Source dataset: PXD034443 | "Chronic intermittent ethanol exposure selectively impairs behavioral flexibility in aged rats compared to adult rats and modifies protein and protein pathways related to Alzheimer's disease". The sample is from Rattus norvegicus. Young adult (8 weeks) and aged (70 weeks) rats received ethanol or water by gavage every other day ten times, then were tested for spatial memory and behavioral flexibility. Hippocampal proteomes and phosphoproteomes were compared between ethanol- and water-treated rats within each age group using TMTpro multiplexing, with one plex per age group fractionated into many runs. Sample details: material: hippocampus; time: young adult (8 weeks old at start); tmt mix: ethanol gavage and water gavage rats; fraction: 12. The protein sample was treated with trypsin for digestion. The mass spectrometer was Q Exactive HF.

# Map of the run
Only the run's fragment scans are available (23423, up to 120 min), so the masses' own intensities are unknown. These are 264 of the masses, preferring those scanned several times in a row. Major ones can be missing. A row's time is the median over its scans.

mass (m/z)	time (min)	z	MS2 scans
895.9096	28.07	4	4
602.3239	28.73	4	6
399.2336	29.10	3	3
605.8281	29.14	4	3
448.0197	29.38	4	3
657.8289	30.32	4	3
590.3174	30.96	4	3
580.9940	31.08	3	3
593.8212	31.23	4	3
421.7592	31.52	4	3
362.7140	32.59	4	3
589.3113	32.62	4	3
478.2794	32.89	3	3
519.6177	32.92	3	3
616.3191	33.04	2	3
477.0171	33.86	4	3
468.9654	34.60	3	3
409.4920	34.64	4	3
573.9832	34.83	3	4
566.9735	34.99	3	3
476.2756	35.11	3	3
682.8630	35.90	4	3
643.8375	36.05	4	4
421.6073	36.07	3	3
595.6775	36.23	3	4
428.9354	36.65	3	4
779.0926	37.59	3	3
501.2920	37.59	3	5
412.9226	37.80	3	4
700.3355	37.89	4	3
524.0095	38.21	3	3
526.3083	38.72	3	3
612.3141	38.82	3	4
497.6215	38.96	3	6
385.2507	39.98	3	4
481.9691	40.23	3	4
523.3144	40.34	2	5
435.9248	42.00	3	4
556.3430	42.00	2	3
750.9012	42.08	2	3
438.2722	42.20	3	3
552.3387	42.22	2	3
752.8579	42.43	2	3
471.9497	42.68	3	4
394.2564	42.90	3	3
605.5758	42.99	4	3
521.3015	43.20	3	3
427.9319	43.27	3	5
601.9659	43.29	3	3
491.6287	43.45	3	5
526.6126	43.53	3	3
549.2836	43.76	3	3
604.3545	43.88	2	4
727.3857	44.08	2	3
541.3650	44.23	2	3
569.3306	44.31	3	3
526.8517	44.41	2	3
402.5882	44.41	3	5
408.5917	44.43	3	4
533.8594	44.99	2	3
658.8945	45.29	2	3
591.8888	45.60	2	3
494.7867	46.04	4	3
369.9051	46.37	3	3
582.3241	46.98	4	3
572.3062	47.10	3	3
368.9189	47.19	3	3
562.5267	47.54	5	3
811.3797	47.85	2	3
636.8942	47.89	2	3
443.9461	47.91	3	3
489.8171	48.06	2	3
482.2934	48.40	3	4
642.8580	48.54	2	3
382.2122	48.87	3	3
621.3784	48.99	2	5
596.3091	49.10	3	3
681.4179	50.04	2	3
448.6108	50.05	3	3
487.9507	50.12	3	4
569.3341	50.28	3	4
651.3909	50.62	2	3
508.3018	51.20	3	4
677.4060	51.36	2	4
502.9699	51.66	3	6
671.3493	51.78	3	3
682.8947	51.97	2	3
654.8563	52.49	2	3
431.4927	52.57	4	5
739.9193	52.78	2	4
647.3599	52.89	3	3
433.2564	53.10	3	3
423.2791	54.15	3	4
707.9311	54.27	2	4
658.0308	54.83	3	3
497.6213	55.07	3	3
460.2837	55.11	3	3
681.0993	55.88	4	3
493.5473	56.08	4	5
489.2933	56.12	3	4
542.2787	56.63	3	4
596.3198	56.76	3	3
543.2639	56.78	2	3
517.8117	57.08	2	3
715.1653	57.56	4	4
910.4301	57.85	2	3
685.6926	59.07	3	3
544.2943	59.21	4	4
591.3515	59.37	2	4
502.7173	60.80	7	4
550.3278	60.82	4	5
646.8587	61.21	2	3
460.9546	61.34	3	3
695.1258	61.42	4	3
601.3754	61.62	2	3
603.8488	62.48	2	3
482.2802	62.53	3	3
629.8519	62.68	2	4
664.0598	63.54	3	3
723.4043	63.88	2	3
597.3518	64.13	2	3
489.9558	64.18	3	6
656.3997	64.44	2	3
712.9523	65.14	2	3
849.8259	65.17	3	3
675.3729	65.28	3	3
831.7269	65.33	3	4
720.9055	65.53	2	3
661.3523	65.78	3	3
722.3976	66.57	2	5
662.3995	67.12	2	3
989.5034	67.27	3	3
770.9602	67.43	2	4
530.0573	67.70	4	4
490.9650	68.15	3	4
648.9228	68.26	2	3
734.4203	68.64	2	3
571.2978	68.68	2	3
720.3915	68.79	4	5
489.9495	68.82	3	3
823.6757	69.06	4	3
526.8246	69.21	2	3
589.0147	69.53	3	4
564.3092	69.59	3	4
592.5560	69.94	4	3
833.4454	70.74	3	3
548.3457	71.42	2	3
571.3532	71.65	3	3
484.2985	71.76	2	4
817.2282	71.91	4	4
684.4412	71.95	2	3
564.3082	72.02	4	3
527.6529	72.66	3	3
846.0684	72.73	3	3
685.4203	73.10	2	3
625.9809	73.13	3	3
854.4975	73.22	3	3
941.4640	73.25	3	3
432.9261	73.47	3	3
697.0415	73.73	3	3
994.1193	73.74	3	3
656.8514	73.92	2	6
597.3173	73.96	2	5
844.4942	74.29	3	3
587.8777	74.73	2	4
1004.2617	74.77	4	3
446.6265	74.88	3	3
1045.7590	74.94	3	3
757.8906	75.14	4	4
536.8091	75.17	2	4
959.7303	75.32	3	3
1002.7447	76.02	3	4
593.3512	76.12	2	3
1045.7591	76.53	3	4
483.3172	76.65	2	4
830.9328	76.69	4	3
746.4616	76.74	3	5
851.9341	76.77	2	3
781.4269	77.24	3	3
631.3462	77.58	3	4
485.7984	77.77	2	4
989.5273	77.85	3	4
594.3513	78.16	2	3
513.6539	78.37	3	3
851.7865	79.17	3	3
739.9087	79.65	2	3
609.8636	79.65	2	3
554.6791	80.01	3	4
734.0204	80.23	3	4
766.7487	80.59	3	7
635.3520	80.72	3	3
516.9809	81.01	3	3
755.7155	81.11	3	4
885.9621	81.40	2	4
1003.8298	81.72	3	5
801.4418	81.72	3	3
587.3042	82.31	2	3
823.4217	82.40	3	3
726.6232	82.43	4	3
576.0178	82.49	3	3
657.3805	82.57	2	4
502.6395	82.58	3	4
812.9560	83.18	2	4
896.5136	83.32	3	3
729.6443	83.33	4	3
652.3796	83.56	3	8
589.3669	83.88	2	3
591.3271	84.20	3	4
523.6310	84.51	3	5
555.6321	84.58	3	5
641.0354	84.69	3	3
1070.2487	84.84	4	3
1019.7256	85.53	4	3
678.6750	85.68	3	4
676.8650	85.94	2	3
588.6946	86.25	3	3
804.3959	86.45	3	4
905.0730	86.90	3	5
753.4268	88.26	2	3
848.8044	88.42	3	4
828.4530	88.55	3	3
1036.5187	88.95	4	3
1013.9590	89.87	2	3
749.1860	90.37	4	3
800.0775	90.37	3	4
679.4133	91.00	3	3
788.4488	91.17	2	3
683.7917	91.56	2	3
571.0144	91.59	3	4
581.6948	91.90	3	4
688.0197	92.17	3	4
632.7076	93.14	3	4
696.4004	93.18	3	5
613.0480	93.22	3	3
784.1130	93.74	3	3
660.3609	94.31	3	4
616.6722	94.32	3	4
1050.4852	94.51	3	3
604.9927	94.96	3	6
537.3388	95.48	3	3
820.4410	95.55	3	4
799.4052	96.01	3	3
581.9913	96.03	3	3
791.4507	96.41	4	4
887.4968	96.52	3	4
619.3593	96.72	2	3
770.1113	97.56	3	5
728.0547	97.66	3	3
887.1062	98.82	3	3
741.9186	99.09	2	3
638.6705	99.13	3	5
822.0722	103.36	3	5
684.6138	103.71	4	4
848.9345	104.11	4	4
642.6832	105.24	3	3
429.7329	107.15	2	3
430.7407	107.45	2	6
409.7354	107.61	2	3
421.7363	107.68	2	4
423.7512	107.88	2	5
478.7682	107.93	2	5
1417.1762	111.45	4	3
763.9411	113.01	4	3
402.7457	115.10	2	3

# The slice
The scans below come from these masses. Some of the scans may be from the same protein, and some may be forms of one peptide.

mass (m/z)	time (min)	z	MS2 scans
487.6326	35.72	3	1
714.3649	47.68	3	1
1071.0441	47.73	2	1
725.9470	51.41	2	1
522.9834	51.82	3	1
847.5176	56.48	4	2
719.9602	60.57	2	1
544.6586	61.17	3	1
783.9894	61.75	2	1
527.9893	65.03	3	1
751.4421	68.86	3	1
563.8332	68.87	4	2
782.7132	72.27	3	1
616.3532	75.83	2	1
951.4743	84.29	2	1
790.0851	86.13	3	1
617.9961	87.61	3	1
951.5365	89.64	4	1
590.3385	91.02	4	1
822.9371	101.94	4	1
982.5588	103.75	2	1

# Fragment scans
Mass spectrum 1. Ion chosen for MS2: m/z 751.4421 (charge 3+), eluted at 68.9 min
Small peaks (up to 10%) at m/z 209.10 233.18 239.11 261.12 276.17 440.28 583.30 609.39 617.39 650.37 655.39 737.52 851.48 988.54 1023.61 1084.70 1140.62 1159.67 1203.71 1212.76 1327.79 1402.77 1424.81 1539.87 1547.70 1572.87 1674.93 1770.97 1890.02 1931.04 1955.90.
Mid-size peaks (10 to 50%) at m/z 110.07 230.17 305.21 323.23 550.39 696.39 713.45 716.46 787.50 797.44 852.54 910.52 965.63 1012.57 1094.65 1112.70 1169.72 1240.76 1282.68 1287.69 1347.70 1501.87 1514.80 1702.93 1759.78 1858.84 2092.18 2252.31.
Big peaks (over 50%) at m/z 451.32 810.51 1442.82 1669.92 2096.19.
Possible peptides: {"[+304.2071]-K[+304.2071]DIFGASDPYVK[+304.2071]": "99%"}
Peaks accounted for: internal-PY (261.12), tag ion (305.21), y1 (451.32), y2 (550.39), b7-18^2 (655.39), y3 (713.45), b1 (737.52), y4 (810.51), b2 (852.54), b3 (965.63), y6 (1012.57), a4 (1084.70), b4 (1112.70), y8 (1140.62), b5 (1169.72), a6 (1212.76), b6 (1240.76), y9 (1287.69), b7 (1327.79), b8-18 (1424.81), b8 (1442.82), b9 (1539.87), a10 (1674.93), b10 (1702.93), precursor (2252.31)

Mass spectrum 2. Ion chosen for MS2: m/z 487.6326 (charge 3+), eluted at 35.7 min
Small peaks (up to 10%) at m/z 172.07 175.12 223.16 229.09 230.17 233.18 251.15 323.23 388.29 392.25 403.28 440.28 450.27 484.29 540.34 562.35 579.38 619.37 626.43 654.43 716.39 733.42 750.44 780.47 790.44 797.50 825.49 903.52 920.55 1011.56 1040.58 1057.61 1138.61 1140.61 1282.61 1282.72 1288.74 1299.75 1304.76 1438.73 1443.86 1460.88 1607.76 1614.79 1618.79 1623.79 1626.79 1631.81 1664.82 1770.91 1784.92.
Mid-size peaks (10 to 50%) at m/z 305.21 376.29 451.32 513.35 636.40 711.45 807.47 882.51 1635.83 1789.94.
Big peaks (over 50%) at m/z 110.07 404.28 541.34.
Possible peptides: {"[+304.2071]-VHLGNGQK[+304.2071]": "99%"}
Peaks accounted for: Imm-H (110.07), internal-GN (172.07), internal-HL-28 (223.16), internal-GNG (229.09), internal-HL (251.15), tag ion (305.21), a1 (376.29), b1 (404.28), y1 (451.32), a2 (513.35), b2 (541.34), y2-17 (562.35), y2 (579.38), y3-17 (619.37), a3 (626.43), y3 (636.40), b3 (654.43), b4 (711.45), y4-17 (733.42), y4 (750.44), y5-17 (790.44), a5 (797.50), y5 (807.47), b5 (825.49), b6 (882.51), y6-17 (903.52), y6 (920.55), y7-17 (1040.58), y7 (1057.61), precursor (1460.88)

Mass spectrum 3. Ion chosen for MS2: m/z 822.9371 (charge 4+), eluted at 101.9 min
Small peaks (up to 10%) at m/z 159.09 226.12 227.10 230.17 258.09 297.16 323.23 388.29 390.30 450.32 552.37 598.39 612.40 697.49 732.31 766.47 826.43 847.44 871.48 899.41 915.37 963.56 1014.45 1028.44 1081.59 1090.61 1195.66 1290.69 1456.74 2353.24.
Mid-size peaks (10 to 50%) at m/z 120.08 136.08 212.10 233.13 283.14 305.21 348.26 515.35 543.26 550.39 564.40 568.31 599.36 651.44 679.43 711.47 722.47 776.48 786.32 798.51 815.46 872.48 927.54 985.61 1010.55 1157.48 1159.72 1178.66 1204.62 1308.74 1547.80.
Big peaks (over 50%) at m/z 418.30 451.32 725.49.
Possible peptides: {"[+304.2071]-LPPIPYPNAPC[+57.0215]FNNVAEYESFLK[+304.2071]": "99%"}
Peaks accounted for: Imm-F (120.08), Imm-Y (136.08), internal-PN (212.10), internal-PC[+57.0215] (258.09), internal-PNA (283.14), tag ion (305.21), a1 (390.30), b1 (418.30), y1 (451.32), b2 (515.35), internal-PYPNA (543.26), y2 (564.40), internal-PPIPY (568.31), b3 (612.40), a4 (697.49), y3 (711.47), b4 (725.49), internal-PC[+57.0215]FNNV (732.31), y4 (798.51), y5 (927.54), b6 (985.61), y6 (1090.61), y8 (1290.69)

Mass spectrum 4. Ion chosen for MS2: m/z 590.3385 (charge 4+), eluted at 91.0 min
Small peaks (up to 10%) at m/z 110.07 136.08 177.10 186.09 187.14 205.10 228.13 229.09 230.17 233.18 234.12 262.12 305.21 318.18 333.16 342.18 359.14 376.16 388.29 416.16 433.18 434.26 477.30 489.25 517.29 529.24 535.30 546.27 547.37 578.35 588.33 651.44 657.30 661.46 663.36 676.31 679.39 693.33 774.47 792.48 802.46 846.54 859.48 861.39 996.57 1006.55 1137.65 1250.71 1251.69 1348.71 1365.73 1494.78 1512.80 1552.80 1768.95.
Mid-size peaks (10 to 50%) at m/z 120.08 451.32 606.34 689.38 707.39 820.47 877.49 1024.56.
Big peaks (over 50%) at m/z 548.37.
Possible peptides: {"[+304.2071]-ETATIGFINNFGQIPK[+304.2071]": "99%"}
Peaks accounted for: Imm-F (120.08), internal-GF-28 (177.10), internal-GQ (186.09), internal-GF (205.10), internal-IN (228.13), internal-NN (229.09), internal-NF-28 (234.12), internal-NF (262.12), tag ion (305.21), internal-IGF (318.18), internal-FGQ (333.16), internal-INN (342.18), internal-NNF (376.16), internal-NNFG (433.18), b1 (434.26), y1 (451.32), internal-FINN (489.25), b2-18 (517.29), b2 (535.30), y2 (548.37), a3 (578.35), b3-18 (588.33), b3 (606.34), y3 (661.46), a4 (679.39), b4-18 (689.38), b4 (707.39), a5 (792.48), b5-18 (802.46), b5 (820.47), y5 (846.54), b6-18 (859.48), b6 (877.49), a7 (996.57), b7-18 (1006.55), b7 (1024.56), b8 (1137.65), b9 (1251.69), b10-17 (1348.71), b10 (1365.73), b11-18 (1494.78), b11 (1512.80), b12-17 (1552.80)

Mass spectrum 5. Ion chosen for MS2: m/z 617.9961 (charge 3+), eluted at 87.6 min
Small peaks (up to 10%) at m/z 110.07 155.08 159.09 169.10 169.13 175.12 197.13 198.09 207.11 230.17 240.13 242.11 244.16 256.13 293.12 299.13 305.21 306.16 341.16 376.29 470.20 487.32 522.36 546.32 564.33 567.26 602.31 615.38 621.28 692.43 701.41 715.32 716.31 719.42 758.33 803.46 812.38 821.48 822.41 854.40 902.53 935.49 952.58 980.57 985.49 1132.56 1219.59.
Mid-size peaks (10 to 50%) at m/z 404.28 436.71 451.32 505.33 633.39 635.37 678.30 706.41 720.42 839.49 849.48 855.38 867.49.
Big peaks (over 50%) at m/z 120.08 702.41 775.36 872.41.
Possible peptides: {"[+304.2071]-VTQSFLPPGWEMR": "99%"}
Peaks accounted for: Imm-F (120.08), internal-PG (155.08), Imm-W (159.09), y1 (175.12), tag ion (305.21), y2 (306.16), internal-PGW (341.16), a1 (376.29), b1 (404.28), y7^2 (436.71), internal-PGWE (470.20), b2-18 (487.32), b2 (505.33), internal-PPGWE (567.26), b3-18 (615.38), y4 (621.28), b3 (633.39), y5 (678.30), a4 (692.43), b4-18 (702.41), b4 (720.42), y6-17 (758.33), y6 (775.36), a5 (839.49), b5-18 (849.48), y7-18 (854.40), y7-17 (855.38), b5 (867.49), y7 (872.41), a6 (952.58), b6 (980.57), y8 (985.49), y9 (1132.56), y10 (1219.59)

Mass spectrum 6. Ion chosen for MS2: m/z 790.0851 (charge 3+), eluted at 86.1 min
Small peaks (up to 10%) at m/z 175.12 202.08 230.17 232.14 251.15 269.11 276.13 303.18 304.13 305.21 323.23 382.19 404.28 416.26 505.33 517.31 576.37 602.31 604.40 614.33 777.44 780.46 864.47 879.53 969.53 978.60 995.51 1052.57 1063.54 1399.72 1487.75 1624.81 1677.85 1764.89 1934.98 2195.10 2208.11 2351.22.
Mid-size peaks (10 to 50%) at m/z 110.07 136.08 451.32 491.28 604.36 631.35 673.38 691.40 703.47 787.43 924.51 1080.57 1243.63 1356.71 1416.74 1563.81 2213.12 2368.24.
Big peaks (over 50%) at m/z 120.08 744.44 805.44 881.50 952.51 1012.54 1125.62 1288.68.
Possible peptides: {"[+304.2071]-GEISNFQYLMHLNTLAGR": "99%"}
Peaks accounted for: Imm-H (110.07), Imm-F (120.08), Imm-Y (136.08), y1 (175.12), internal-SN (202.08), y2 (232.14), internal-HL (251.15), internal-MH (269.11), internal-FQ (276.13), y3 (303.18), tag ion (305.21), internal-LMH (382.19), y4 (416.26), b2 (491.28), y5 (517.31), a3 (576.37), b3 (604.36), y6-17 (614.33), y6 (631.35), b4-18 (673.38), b4 (691.40), y7 (744.44), a5 (777.44), b5-18 (787.43), b5 (805.44), y8-17 (864.47), y8 (881.50), a6 (924.51), b6 (952.51), y9-17 (995.51), y9 (1012.54), a7 (1052.57), b7-17 (1063.54), b7 (1080.57), y10 (1125.62), b8 (1243.63), y11 (1288.68), b9 (1356.71), y12-17 (1399.72), y12 (1416.74), b10 (1487.75), y13 (1563.81), b11 (1624.81), y14 (1677.85), y15 (1764.89), b14-18 (1934.98), precursor (2368.24)

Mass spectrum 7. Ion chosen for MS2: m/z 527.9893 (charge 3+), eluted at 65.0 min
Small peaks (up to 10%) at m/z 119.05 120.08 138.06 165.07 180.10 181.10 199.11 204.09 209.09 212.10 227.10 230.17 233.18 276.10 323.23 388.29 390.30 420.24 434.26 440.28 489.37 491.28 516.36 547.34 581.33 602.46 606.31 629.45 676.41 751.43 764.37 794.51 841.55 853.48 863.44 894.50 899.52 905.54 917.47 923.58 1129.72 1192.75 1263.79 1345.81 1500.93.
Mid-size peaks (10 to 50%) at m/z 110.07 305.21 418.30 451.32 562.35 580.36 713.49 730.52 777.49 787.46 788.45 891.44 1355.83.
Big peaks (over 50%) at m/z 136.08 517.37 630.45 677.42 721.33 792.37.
Possible peptides: {"[+304.2071]-LVLM[+15.9949]QPEK[+304.2071]": "99%"}
Peaks accounted for: internal-PE-28 (199.11), internal-PE-18 (209.09), internal-PE (227.10), internal-M[+15.9949]Q (276.10), tag ion (305.21), a1 (390.30), b1 (418.30), y1 (451.32), a2 (489.37), b2 (517.37), y2-18 (562.35), y2 (580.36), a3 (602.46), b3 (630.45), y3 (677.42), b4-64 (713.49), b4 (777.49), y4-18 (787.46), y4-17 (788.45), b5-64 (841.55), b5 (905.54)

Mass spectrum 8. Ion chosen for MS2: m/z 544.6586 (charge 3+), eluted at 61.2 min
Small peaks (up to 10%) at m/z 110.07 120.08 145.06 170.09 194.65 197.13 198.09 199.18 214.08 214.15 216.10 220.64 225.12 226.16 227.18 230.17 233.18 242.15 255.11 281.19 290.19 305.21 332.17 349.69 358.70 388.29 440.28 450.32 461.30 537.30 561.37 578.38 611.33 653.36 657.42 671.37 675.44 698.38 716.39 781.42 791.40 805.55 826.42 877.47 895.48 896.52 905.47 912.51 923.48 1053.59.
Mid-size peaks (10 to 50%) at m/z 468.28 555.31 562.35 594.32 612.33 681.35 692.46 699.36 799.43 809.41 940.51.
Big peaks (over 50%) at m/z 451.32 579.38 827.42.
Possible peptides: {"[+304.2071]-YSGSQLLQK[+304.2071]": "99%"}
Peaks accounted for: internal-SG (145.06), internal-SQ-18 (198.09), internal-LL-28 (199.18), internal-QL-28 (214.15), internal-SQ (216.10), y1^2 (226.16), internal-LL (227.18), internal-QL (242.15), y2^2 (290.19), tag ion (305.21), a1 (440.28), y1 (451.32), b1 (468.28), b2-18 (537.30), b2 (555.31), y2-18 (561.37), y2-17 (562.35), y2 (579.38), b3-18 (594.32), b3 (612.33), a4 (671.37), y3-17 (675.44), b4-18 (681.35), y3 (692.46), b4 (699.36), a5 (799.43), y4 (805.55), b5-18 (809.41), b5 (827.42), a6 (912.51), b6-17 (923.48), b6 (940.51), b7 (1053.59)

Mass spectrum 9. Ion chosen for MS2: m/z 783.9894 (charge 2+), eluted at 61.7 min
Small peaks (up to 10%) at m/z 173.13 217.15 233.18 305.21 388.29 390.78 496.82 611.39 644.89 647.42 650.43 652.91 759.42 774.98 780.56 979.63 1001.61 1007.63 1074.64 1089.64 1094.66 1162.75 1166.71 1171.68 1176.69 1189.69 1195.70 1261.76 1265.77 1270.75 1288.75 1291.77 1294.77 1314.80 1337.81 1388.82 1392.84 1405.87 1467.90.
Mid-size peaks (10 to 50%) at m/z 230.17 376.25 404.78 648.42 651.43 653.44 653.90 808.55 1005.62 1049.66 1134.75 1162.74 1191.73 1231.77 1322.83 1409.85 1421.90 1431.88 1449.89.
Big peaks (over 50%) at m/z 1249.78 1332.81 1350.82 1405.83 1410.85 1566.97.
Possible peptides: {"[+304.2071]-AK[+304.2071]PSGISTVV": "99%"}
Peaks accounted for: y2 (217.15), tag ion (305.21), b1 (376.25), y8 (759.42), precursor-18^2 (774.98), a2 (780.56), b2 (808.55), b5 (1049.66), a6 (1134.75), b6 (1162.74), y9 (1191.73), b7-18 (1231.77), b7 (1249.78), a8 (1322.83), b8-18 (1332.81), b8 (1350.82), a9 (1421.90), b9-18 (1431.88), b9 (1449.89), precursor (1566.97)

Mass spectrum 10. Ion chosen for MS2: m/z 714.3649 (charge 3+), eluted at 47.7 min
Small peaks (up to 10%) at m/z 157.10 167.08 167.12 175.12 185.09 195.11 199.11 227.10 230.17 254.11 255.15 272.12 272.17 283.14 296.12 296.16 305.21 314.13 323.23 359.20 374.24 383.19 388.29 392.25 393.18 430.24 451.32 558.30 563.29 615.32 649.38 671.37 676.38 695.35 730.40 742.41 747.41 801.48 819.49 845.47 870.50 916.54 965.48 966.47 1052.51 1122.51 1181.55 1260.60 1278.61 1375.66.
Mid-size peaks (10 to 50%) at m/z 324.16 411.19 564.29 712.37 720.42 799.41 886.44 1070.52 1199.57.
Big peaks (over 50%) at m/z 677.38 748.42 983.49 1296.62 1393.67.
Possible peptides: {"[+304.2071]-SGDLAPPESPSSPGQASPR": "99%"}
Peaks accounted for: internal-SP-28 (157.10), internal-SP-18 (167.08), internal-PP-28 (167.12), y1 (175.12), internal-SP (185.09), internal-PP (195.11), internal-PE-28 (199.11), internal-PE (227.10), internal-SPS-18 (254.11), y2-17 (255.15), internal-SPS (272.12), y2 (272.17), internal-PGQ (283.14), internal-PES-18 (296.12), tag ion (305.21), internal-PES (314.13), internal-PPE (324.16), y3 (359.20), b1 (392.25), internal-PPES (411.19), y4 (430.24), y5 (558.30), b3 (564.29), y6 (615.32), a4 (649.38), b4 (677.38), y7-17 (695.35), y7 (712.37), a5 (720.42), b5-18 (730.40), b5 (748.42), y8 (799.41), b6 (845.47), y9 (886.44), y10-18 (965.48), y10-17 (966.47), y10 (983.49), y11-18 (1052.51), y11 (1070.52), y12-18 (1181.55), y12 (1199.57), y13-18 (1278.61), y13 (1296.62), y14-18 (1375.66), y14 (1393.67)

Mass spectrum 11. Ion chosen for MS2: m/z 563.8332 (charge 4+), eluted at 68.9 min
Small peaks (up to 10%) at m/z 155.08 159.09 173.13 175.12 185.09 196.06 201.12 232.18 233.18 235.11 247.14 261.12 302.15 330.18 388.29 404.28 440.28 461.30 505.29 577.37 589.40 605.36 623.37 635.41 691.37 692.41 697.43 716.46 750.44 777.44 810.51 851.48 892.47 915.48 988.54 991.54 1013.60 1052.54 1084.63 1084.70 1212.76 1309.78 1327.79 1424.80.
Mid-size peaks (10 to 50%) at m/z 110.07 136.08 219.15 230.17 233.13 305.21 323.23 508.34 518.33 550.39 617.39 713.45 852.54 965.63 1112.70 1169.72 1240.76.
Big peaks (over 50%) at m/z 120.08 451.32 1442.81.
Same neutral mass as scan 1, in a different charge state and at about the same time. Recurring here: scan 1's b5, b6, b7, b8, y1, y2, y3 and y4.
Possible peptides: {"[+304.2071]-K[+304.2071]DIFGASDPYVK[+304.2071]": "99%"}
Peaks accounted for: Imm-F (120.08), Imm-Y (136.08), internal-PY-28 (233.13), internal-PY (261.12), tag ion (305.21), y1 (451.32), y2 (550.39), y3 (713.45), y4 (810.51), b2 (852.54), b3 (965.63), a4 (1084.70), b4 (1112.70), b5 (1169.72), a6 (1212.76), b6 (1240.76), b7-18 (1309.78), b7 (1327.79), b8-18 (1424.80), b8 (1442.81)

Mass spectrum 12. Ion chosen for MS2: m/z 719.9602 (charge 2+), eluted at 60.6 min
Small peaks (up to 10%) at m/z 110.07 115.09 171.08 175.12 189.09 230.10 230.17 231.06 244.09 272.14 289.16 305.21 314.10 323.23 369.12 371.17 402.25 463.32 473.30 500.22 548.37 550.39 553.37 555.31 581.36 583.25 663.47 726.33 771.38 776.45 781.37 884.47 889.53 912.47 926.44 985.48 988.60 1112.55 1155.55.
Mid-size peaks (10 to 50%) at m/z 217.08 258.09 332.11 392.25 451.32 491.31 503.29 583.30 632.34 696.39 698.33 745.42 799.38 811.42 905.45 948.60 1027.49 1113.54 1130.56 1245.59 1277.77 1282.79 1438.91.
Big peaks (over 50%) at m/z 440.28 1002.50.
Possible peptides: {"[+304.2071]-SVPSTLVK[+304.2071]": "60%"}
Peaks accounted for: tag ion (305.21), b1 (392.25), y1 (451.32), a2 (463.32), b2-18 (473.30), b2 (491.31), y2 (550.39), y3 (663.47), b5 (776.45), b6 (889.53), y6 (948.60), b7 (988.60), precursor (1438.91)

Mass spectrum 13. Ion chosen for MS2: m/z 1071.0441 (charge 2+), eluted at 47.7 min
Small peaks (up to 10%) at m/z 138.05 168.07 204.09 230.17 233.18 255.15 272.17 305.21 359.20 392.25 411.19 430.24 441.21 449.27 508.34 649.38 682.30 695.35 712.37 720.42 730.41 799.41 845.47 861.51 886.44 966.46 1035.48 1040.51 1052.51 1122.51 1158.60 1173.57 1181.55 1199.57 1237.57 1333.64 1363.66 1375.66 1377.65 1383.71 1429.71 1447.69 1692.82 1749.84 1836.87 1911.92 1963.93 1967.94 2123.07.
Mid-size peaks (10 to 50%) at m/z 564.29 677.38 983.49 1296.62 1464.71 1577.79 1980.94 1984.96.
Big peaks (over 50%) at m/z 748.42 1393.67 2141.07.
Same neutral mass as scan 10, at another charge and at about the same time. Recurring here: that scan's y4, y7, y8, y9, y10, y12, y13 and y14.
Possible peptides: {"[+304.2071]-SGDLAPPESPSSPGQASPR": "99%"}
Peaks accounted for: y2-17 (255.15), y2 (272.17), tag ion (305.21), y3 (359.20), b1 (392.25), internal-PPES (411.19), y4 (430.24), internal-PGQAS (441.21), b2 (449.27), b3 (564.29), a4 (649.38), b4 (677.38), y7-17 (695.35), y7 (712.37), a5 (720.42), b5-18 (730.41), b5 (748.42), y8 (799.41), b6 (845.47), y9 (886.44), y10-17 (966.46), y10 (983.49), y11-18 (1052.51), b9 (1158.60), y12-18 (1181.55), y12 (1199.57), y13 (1296.62), y14-18 (1375.66), y14 (1393.67), b12 (1429.71), y15-17 (1447.69), y15 (1464.71), y16 (1577.79), y17 (1692.82), y18 (1749.84), precursor (2141.07)

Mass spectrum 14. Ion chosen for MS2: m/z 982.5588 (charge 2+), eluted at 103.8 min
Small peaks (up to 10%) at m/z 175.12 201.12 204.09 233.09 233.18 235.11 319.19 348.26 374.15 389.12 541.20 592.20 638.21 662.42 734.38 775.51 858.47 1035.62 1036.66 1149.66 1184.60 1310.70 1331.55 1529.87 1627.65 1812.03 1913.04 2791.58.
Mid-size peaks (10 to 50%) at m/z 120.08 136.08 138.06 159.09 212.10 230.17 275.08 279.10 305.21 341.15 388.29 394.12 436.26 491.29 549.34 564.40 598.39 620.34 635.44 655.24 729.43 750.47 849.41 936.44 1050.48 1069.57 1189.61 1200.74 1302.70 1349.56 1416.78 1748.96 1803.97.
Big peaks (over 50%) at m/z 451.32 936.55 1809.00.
Possible peptides: {"[+304.2071]-MIILGFSNPINWVR": "90%"}
Peaks accounted for: Imm-F (120.08), Imm-W (159.09), y1 (175.12), tag ion (305.21), b1 (436.26), b2 (549.34), b3 (662.42), b4 (775.51), y10 (1189.61), y11 (1302.70)

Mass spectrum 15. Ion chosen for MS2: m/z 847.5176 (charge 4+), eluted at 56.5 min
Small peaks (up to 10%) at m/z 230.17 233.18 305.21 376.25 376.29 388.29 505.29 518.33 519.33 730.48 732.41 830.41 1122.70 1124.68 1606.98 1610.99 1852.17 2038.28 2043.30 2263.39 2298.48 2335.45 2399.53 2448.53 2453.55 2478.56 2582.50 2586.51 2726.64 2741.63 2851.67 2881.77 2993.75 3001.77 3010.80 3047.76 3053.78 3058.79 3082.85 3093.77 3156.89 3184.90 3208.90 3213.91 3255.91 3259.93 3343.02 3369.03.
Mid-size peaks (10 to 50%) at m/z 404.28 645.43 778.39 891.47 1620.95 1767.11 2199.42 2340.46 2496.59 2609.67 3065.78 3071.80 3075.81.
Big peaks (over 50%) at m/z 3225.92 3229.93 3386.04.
Possible peptides: {"[+304.2071]-AEGTDIPTVK[+304.2071]PLK[+304.2071]PRPEPPK[+304.2071]": "99%"}
Peaks accounted for: tag ion (305.21), b1 (376.25), b2 (505.29), y3 (645.43), internal-PTVK[+304.2071] (730.48), b5 (778.39), b6 (891.47), y7 (1124.68), b10 (1620.95), y10 (1767.11), y11 (2199.42), b13 (2263.39), y12 (2298.48), y13 (2399.53), y14-18 (2478.56), y14 (2496.59), y15 (2609.67)

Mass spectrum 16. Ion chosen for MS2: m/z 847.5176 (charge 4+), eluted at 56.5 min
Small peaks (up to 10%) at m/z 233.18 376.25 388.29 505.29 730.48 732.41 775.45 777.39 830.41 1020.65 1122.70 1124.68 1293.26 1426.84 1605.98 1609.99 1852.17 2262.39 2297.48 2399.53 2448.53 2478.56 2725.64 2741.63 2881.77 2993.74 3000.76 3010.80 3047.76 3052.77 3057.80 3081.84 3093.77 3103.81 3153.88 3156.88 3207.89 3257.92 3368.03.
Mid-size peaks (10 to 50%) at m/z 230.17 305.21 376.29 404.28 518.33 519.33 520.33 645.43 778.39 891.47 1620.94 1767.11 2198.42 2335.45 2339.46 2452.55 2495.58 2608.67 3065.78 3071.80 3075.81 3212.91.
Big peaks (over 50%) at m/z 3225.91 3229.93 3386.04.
The same precursor as scan 15 and at about the same time. The peaks in common include that scan's b2, b5, b6, b10, y3, y7, y10 and y13.
Possible peptides: {"[+304.2071]-AEGTDIPTVK[+304.2071]PLK[+304.2071]PRPEPPK[+304.2071]": "90%"}
Peaks accounted for: tag ion (305.21), b1 (376.25), b2 (505.29), y3 (645.43), b5 (778.39), b6 (891.47), y7 (1124.68), b10 (1620.94), y10 (1767.11), y13 (2399.53), y14-18 (2478.56)

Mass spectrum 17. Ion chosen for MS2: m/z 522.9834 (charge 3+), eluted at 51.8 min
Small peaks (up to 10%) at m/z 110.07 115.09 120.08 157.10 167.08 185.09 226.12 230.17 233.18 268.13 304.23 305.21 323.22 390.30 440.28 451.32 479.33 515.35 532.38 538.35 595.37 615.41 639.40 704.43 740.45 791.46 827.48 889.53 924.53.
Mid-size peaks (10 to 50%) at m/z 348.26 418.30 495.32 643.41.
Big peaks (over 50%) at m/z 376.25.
Possible peptides: {"[+304.2071]-LPQPSTTSK[+304.2071]": "99%"}
Peaks accounted for: tag ion (305.21), a1 (390.30), b1 (418.30), y1 (451.32), b2 (515.35), y2 (538.35), a3 (615.41), y3 (639.40), b3 (643.41), y4 (740.45), y6 (924.53)

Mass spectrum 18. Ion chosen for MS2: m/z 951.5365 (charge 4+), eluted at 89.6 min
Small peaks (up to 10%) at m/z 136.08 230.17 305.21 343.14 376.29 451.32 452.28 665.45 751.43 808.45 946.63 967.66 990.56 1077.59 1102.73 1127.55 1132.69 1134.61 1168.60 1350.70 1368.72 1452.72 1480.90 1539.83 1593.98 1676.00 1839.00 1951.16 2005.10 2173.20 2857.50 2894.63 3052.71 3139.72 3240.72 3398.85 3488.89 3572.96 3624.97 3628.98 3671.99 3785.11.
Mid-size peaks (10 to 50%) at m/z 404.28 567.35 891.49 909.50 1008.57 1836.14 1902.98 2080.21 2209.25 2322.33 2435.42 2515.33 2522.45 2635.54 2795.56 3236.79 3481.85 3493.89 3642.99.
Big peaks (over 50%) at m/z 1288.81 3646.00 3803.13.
Possible peptides: {"[+304.2071]-VYPSGTVC[+57.0215]LSILEEDK[+304.2071]DWRPAITIK[+304.2071]": "99%"}
Peaks accounted for: Imm-Y (136.08), tag ion (305.21), a1 (376.29), b1 (404.28), y1 (451.32), b2 (567.35), y3 (665.45), b4 (751.43), b5 (808.45), b6-18 (891.49), b6 (909.50), y6 (946.63), b7-18 (990.56), b7 (1008.57), y7 (1102.73), b8 (1168.60), y8 (1288.81), b10-18 (1350.70), b10 (1368.72), y10 (1836.14), y11 (1951.16), y12 (2080.21), y13 (2209.25), y14 (2322.33), y15 (2435.42), b17 (2515.33), y16 (2522.45), y17 (2635.54), y18 (2795.56), b19 (2857.50), y19 (2894.63), y21 (3052.71), y22 (3139.72), y23 (3236.79), precursor (3803.13)

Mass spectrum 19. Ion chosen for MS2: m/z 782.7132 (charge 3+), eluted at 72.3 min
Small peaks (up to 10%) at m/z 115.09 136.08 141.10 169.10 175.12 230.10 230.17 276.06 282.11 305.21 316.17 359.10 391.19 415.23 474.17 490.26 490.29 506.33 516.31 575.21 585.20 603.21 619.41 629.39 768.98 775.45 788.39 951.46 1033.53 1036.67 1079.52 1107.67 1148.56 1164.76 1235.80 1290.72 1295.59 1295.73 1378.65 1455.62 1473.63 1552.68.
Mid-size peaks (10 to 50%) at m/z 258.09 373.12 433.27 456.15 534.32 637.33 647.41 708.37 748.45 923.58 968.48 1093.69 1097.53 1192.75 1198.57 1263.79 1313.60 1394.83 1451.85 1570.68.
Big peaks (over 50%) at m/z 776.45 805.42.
Possible peptides: {"[+304.2071]-QTLEPC[+57.0215]DTEYPAFVSER": "99%"}
Peaks accounted for: Imm-Y (136.08), internal-PA-28 (141.10), internal-PA (169.10), y1 (175.12), internal-PC[+57.0215]-28 (230.10), internal-PC[+57.0215] (258.09), internal-C[+57.0215]D (276.06), tag ion (305.21), internal-PAF (316.17), internal-PC[+57.0215]D (373.12), y3 (391.19), internal-PAFV (415.23), b1 (433.27), internal-PC[+57.0215]DT (474.17), y4 (490.26), a2 (506.33), b2-18 (516.31), b2 (534.32), internal-PC[+57.0215]DTE (603.21), a3 (619.41), b3-18 (629.39), y5 (637.33), b3 (647.41), y6 (708.37), a4 (748.45), b4 (776.45), y7-17 (788.39), y7 (805.42), y8-17 (951.46), y8 (968.48), b6 (1033.53), y9-18 (1079.52), y9 (1097.53), b7 (1148.56), y10 (1198.57), y11-18 (1295.59), y11 (1313.60), b9 (1378.65), y12-18 (1455.62), y12 (1473.63), y13-18 (1552.68), y13 (1570.68)

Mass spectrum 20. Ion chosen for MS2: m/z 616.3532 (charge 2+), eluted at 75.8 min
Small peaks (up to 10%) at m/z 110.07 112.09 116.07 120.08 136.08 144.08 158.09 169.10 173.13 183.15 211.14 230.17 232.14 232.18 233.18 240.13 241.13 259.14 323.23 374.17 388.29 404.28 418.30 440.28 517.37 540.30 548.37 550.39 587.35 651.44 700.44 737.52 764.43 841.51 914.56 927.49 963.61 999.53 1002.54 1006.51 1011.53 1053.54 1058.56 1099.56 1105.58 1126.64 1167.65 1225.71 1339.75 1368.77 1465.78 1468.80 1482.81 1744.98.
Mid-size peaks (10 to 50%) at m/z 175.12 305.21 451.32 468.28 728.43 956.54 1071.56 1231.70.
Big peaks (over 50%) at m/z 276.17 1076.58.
Possible peptides: {"[+304.2071]-YFILDTR": "98%"}
Peaks accounted for: Imm-R-17 (112.09), Imm-F (120.08), Imm-Y (136.08), y1-17 (158.09), y1 (175.12), y2-17 (259.14), y2 (276.17), tag ion (305.21), y3-17 (374.17), a1 (440.28), b1 (468.28), a2 (587.35), a3 (700.44), b3 (728.43), y6 (764.43), b4 (841.51), b5 (956.54), precursor (1231.70)

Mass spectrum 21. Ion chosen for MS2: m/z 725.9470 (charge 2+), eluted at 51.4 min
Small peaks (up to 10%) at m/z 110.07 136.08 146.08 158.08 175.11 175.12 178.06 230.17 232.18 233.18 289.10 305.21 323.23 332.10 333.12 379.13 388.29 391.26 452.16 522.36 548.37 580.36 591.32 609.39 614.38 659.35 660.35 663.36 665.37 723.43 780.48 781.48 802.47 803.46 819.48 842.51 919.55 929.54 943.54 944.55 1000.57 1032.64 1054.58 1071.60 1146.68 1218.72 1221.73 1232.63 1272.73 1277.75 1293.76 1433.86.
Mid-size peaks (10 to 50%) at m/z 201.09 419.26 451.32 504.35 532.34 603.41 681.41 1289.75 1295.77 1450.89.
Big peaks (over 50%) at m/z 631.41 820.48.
Possible peptides: {"[+304.2071]-NLVPNSAK[+304.2071]": "99%"}
Peaks accounted for: tag ion (305.21), a1 (391.26), b1 (419.26), y1 (451.32), a2 (504.35), y2 (522.36), b2 (532.34), a3 (603.41), y3 (609.39), b3-17 (614.38), b3 (631.41), y4 (723.43), y5-18 (802.47), y5-17 (803.46), y5 (820.48), b5 (842.51), y6 (919.55), b6 (929.54), b7 (1000.57), y7 (1032.64), precursor (1450.89)

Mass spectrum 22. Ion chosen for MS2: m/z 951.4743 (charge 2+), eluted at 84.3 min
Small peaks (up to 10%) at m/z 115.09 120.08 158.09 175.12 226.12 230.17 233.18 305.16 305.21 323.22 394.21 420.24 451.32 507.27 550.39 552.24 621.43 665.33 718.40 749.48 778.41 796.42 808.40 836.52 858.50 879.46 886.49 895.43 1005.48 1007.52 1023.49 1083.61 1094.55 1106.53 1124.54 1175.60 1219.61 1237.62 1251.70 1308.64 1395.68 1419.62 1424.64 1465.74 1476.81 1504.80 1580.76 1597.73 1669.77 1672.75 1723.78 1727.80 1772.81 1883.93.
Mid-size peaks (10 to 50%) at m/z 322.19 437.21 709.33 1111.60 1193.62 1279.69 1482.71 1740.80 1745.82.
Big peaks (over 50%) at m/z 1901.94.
Possible peptides: {"[+304.2071]-DSSDVSQTLLDDFR": "99%"}
Peaks accounted for: Imm-F (120.08), y1-17 (158.09), y1 (175.12), y2-17 (305.16), tag ion (305.21), y2 (322.19), b1 (420.24), y3 (437.21), b2 (507.27), y4 (552.24), y5 (665.33), b4 (709.33), y6 (778.41), b5 (808.40), y7 (879.46), b6 (895.43), b7-18 (1005.48), y8 (1007.52), b7 (1023.49), y9 (1094.55), b8-18 (1106.53), b8 (1124.54), y10-18 (1175.60), y10 (1193.62), b9-18 (1219.61), b9 (1237.62), y11 (1308.64), y12 (1395.68), b11 (1465.74), y13 (1482.71), b12 (1580.76), precursor (1901.94)

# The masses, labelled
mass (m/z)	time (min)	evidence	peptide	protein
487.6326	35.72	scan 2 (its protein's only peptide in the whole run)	[+304.2071]-VHLGNGQK[+304.2071]	G6pc3 (rests on one peptide)
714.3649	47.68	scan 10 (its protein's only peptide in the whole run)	[+304.2071]-SGDLAPPESPSSPGQASPR	Spata2L (rests on one peptide)
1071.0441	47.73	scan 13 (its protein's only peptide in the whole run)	[+304.2071]-SGDLAPPESPSSPGQASPR	Spata2L (rests on one peptide)
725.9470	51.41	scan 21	[+304.2071]-NLVPNSAK[+304.2071]	Clasp2
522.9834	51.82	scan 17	[+304.2071]-LPQPSTTSK[+304.2071]	Zc2hc1a
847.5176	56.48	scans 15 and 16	[+304.2071]-AEGTDIPTVK[+304.2071]PLK[+304.2071]PRPEPPK[+304.2071]	Zc2hc1a
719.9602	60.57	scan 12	[+304.2071]-SVPSTLVK[+304.2071] (uncertain)	Wdfy3, if the peptide is right
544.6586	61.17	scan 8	[+304.2071]-YSGSQLLQK[+304.2071]	Cacna2d3
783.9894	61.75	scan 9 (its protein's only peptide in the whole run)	[+304.2071]-AK[+304.2071]PSGISTVV	Iqsec1 (rests on one peptide)
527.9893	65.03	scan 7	[+304.2071]-LVLM[+15.9949]QPEK[+304.2071]	Pdia4
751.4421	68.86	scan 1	[+304.2071]-K[+304.2071]DIFGASDPYVK[+304.2071]	Nedd4l
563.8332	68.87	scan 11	[+304.2071]-K[+304.2071]DIFGASDPYVK[+304.2071]	Nedd4l
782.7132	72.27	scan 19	[+304.2071]-QTLEPC[+57.0215]DTEYPAFVSER	Cacna2d3
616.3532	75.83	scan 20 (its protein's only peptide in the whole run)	[+304.2071]-YFILDTR	Plekha1 (rests on one peptide)
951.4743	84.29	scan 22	[+304.2071]-DSSDVSQTLLDDFR	Wdfy3
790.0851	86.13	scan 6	[+304.2071]-GEISNFQYLMHLNTLAGR	Wdfy3
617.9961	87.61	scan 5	[+304.2071]-VTQSFLPPGWEMR	Nedd4l
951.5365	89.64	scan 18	[+304.2071]-VYPSGTVC[+57.0215]LSILEEDK[+304.2071]DWRPAITIK[+304.2071]	Ube2i
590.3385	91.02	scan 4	[+304.2071]-ETATIGFINNFGQIPK[+304.2071]	Wdfy3
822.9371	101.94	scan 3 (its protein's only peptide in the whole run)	[+304.2071]-LPPIPYPNAPC[+57.0215]FNNVAEYESFLK[+304.2071]	Lsm11 (rests on one peptide)
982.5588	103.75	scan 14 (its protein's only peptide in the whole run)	[+304.2071]-MIILGFSNPINWVR	Maip1 (rests on one peptide)

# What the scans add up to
- Scans 1, 5 and 11: 2 peptides of HECT-type E3 ubiquitin transferase (Nedd4l, F1LRN8). These scans cover residues 35-46 and 495-507 of its 977 residues.
- Scans 4, 6 and 22: 3 peptides of WD repeat and FYVE domain-containing protein 3 (Wdfy3, A0A8I6A7K7). These scans cover residues 292-305, 2702-2719 and 2952-2967 of its 3525 residues. Scan 12 may belong here too.
- Scans 8 and 19: 2 peptides of Voltage-dependent calcium channel subunit alpha-2/delta-3 (Cacna2d3, Q8CFG5). These scans cover residues 60-68 and 958-974 of its 1085 residues.
- Scans 15, 16 and 17: 2 peptides of Zinc finger C2HC domain-containing protein 1A (Zc2hc1a, A0A8I6AU51). These scans cover residues 118-137 and 251-259 of its 386 residues.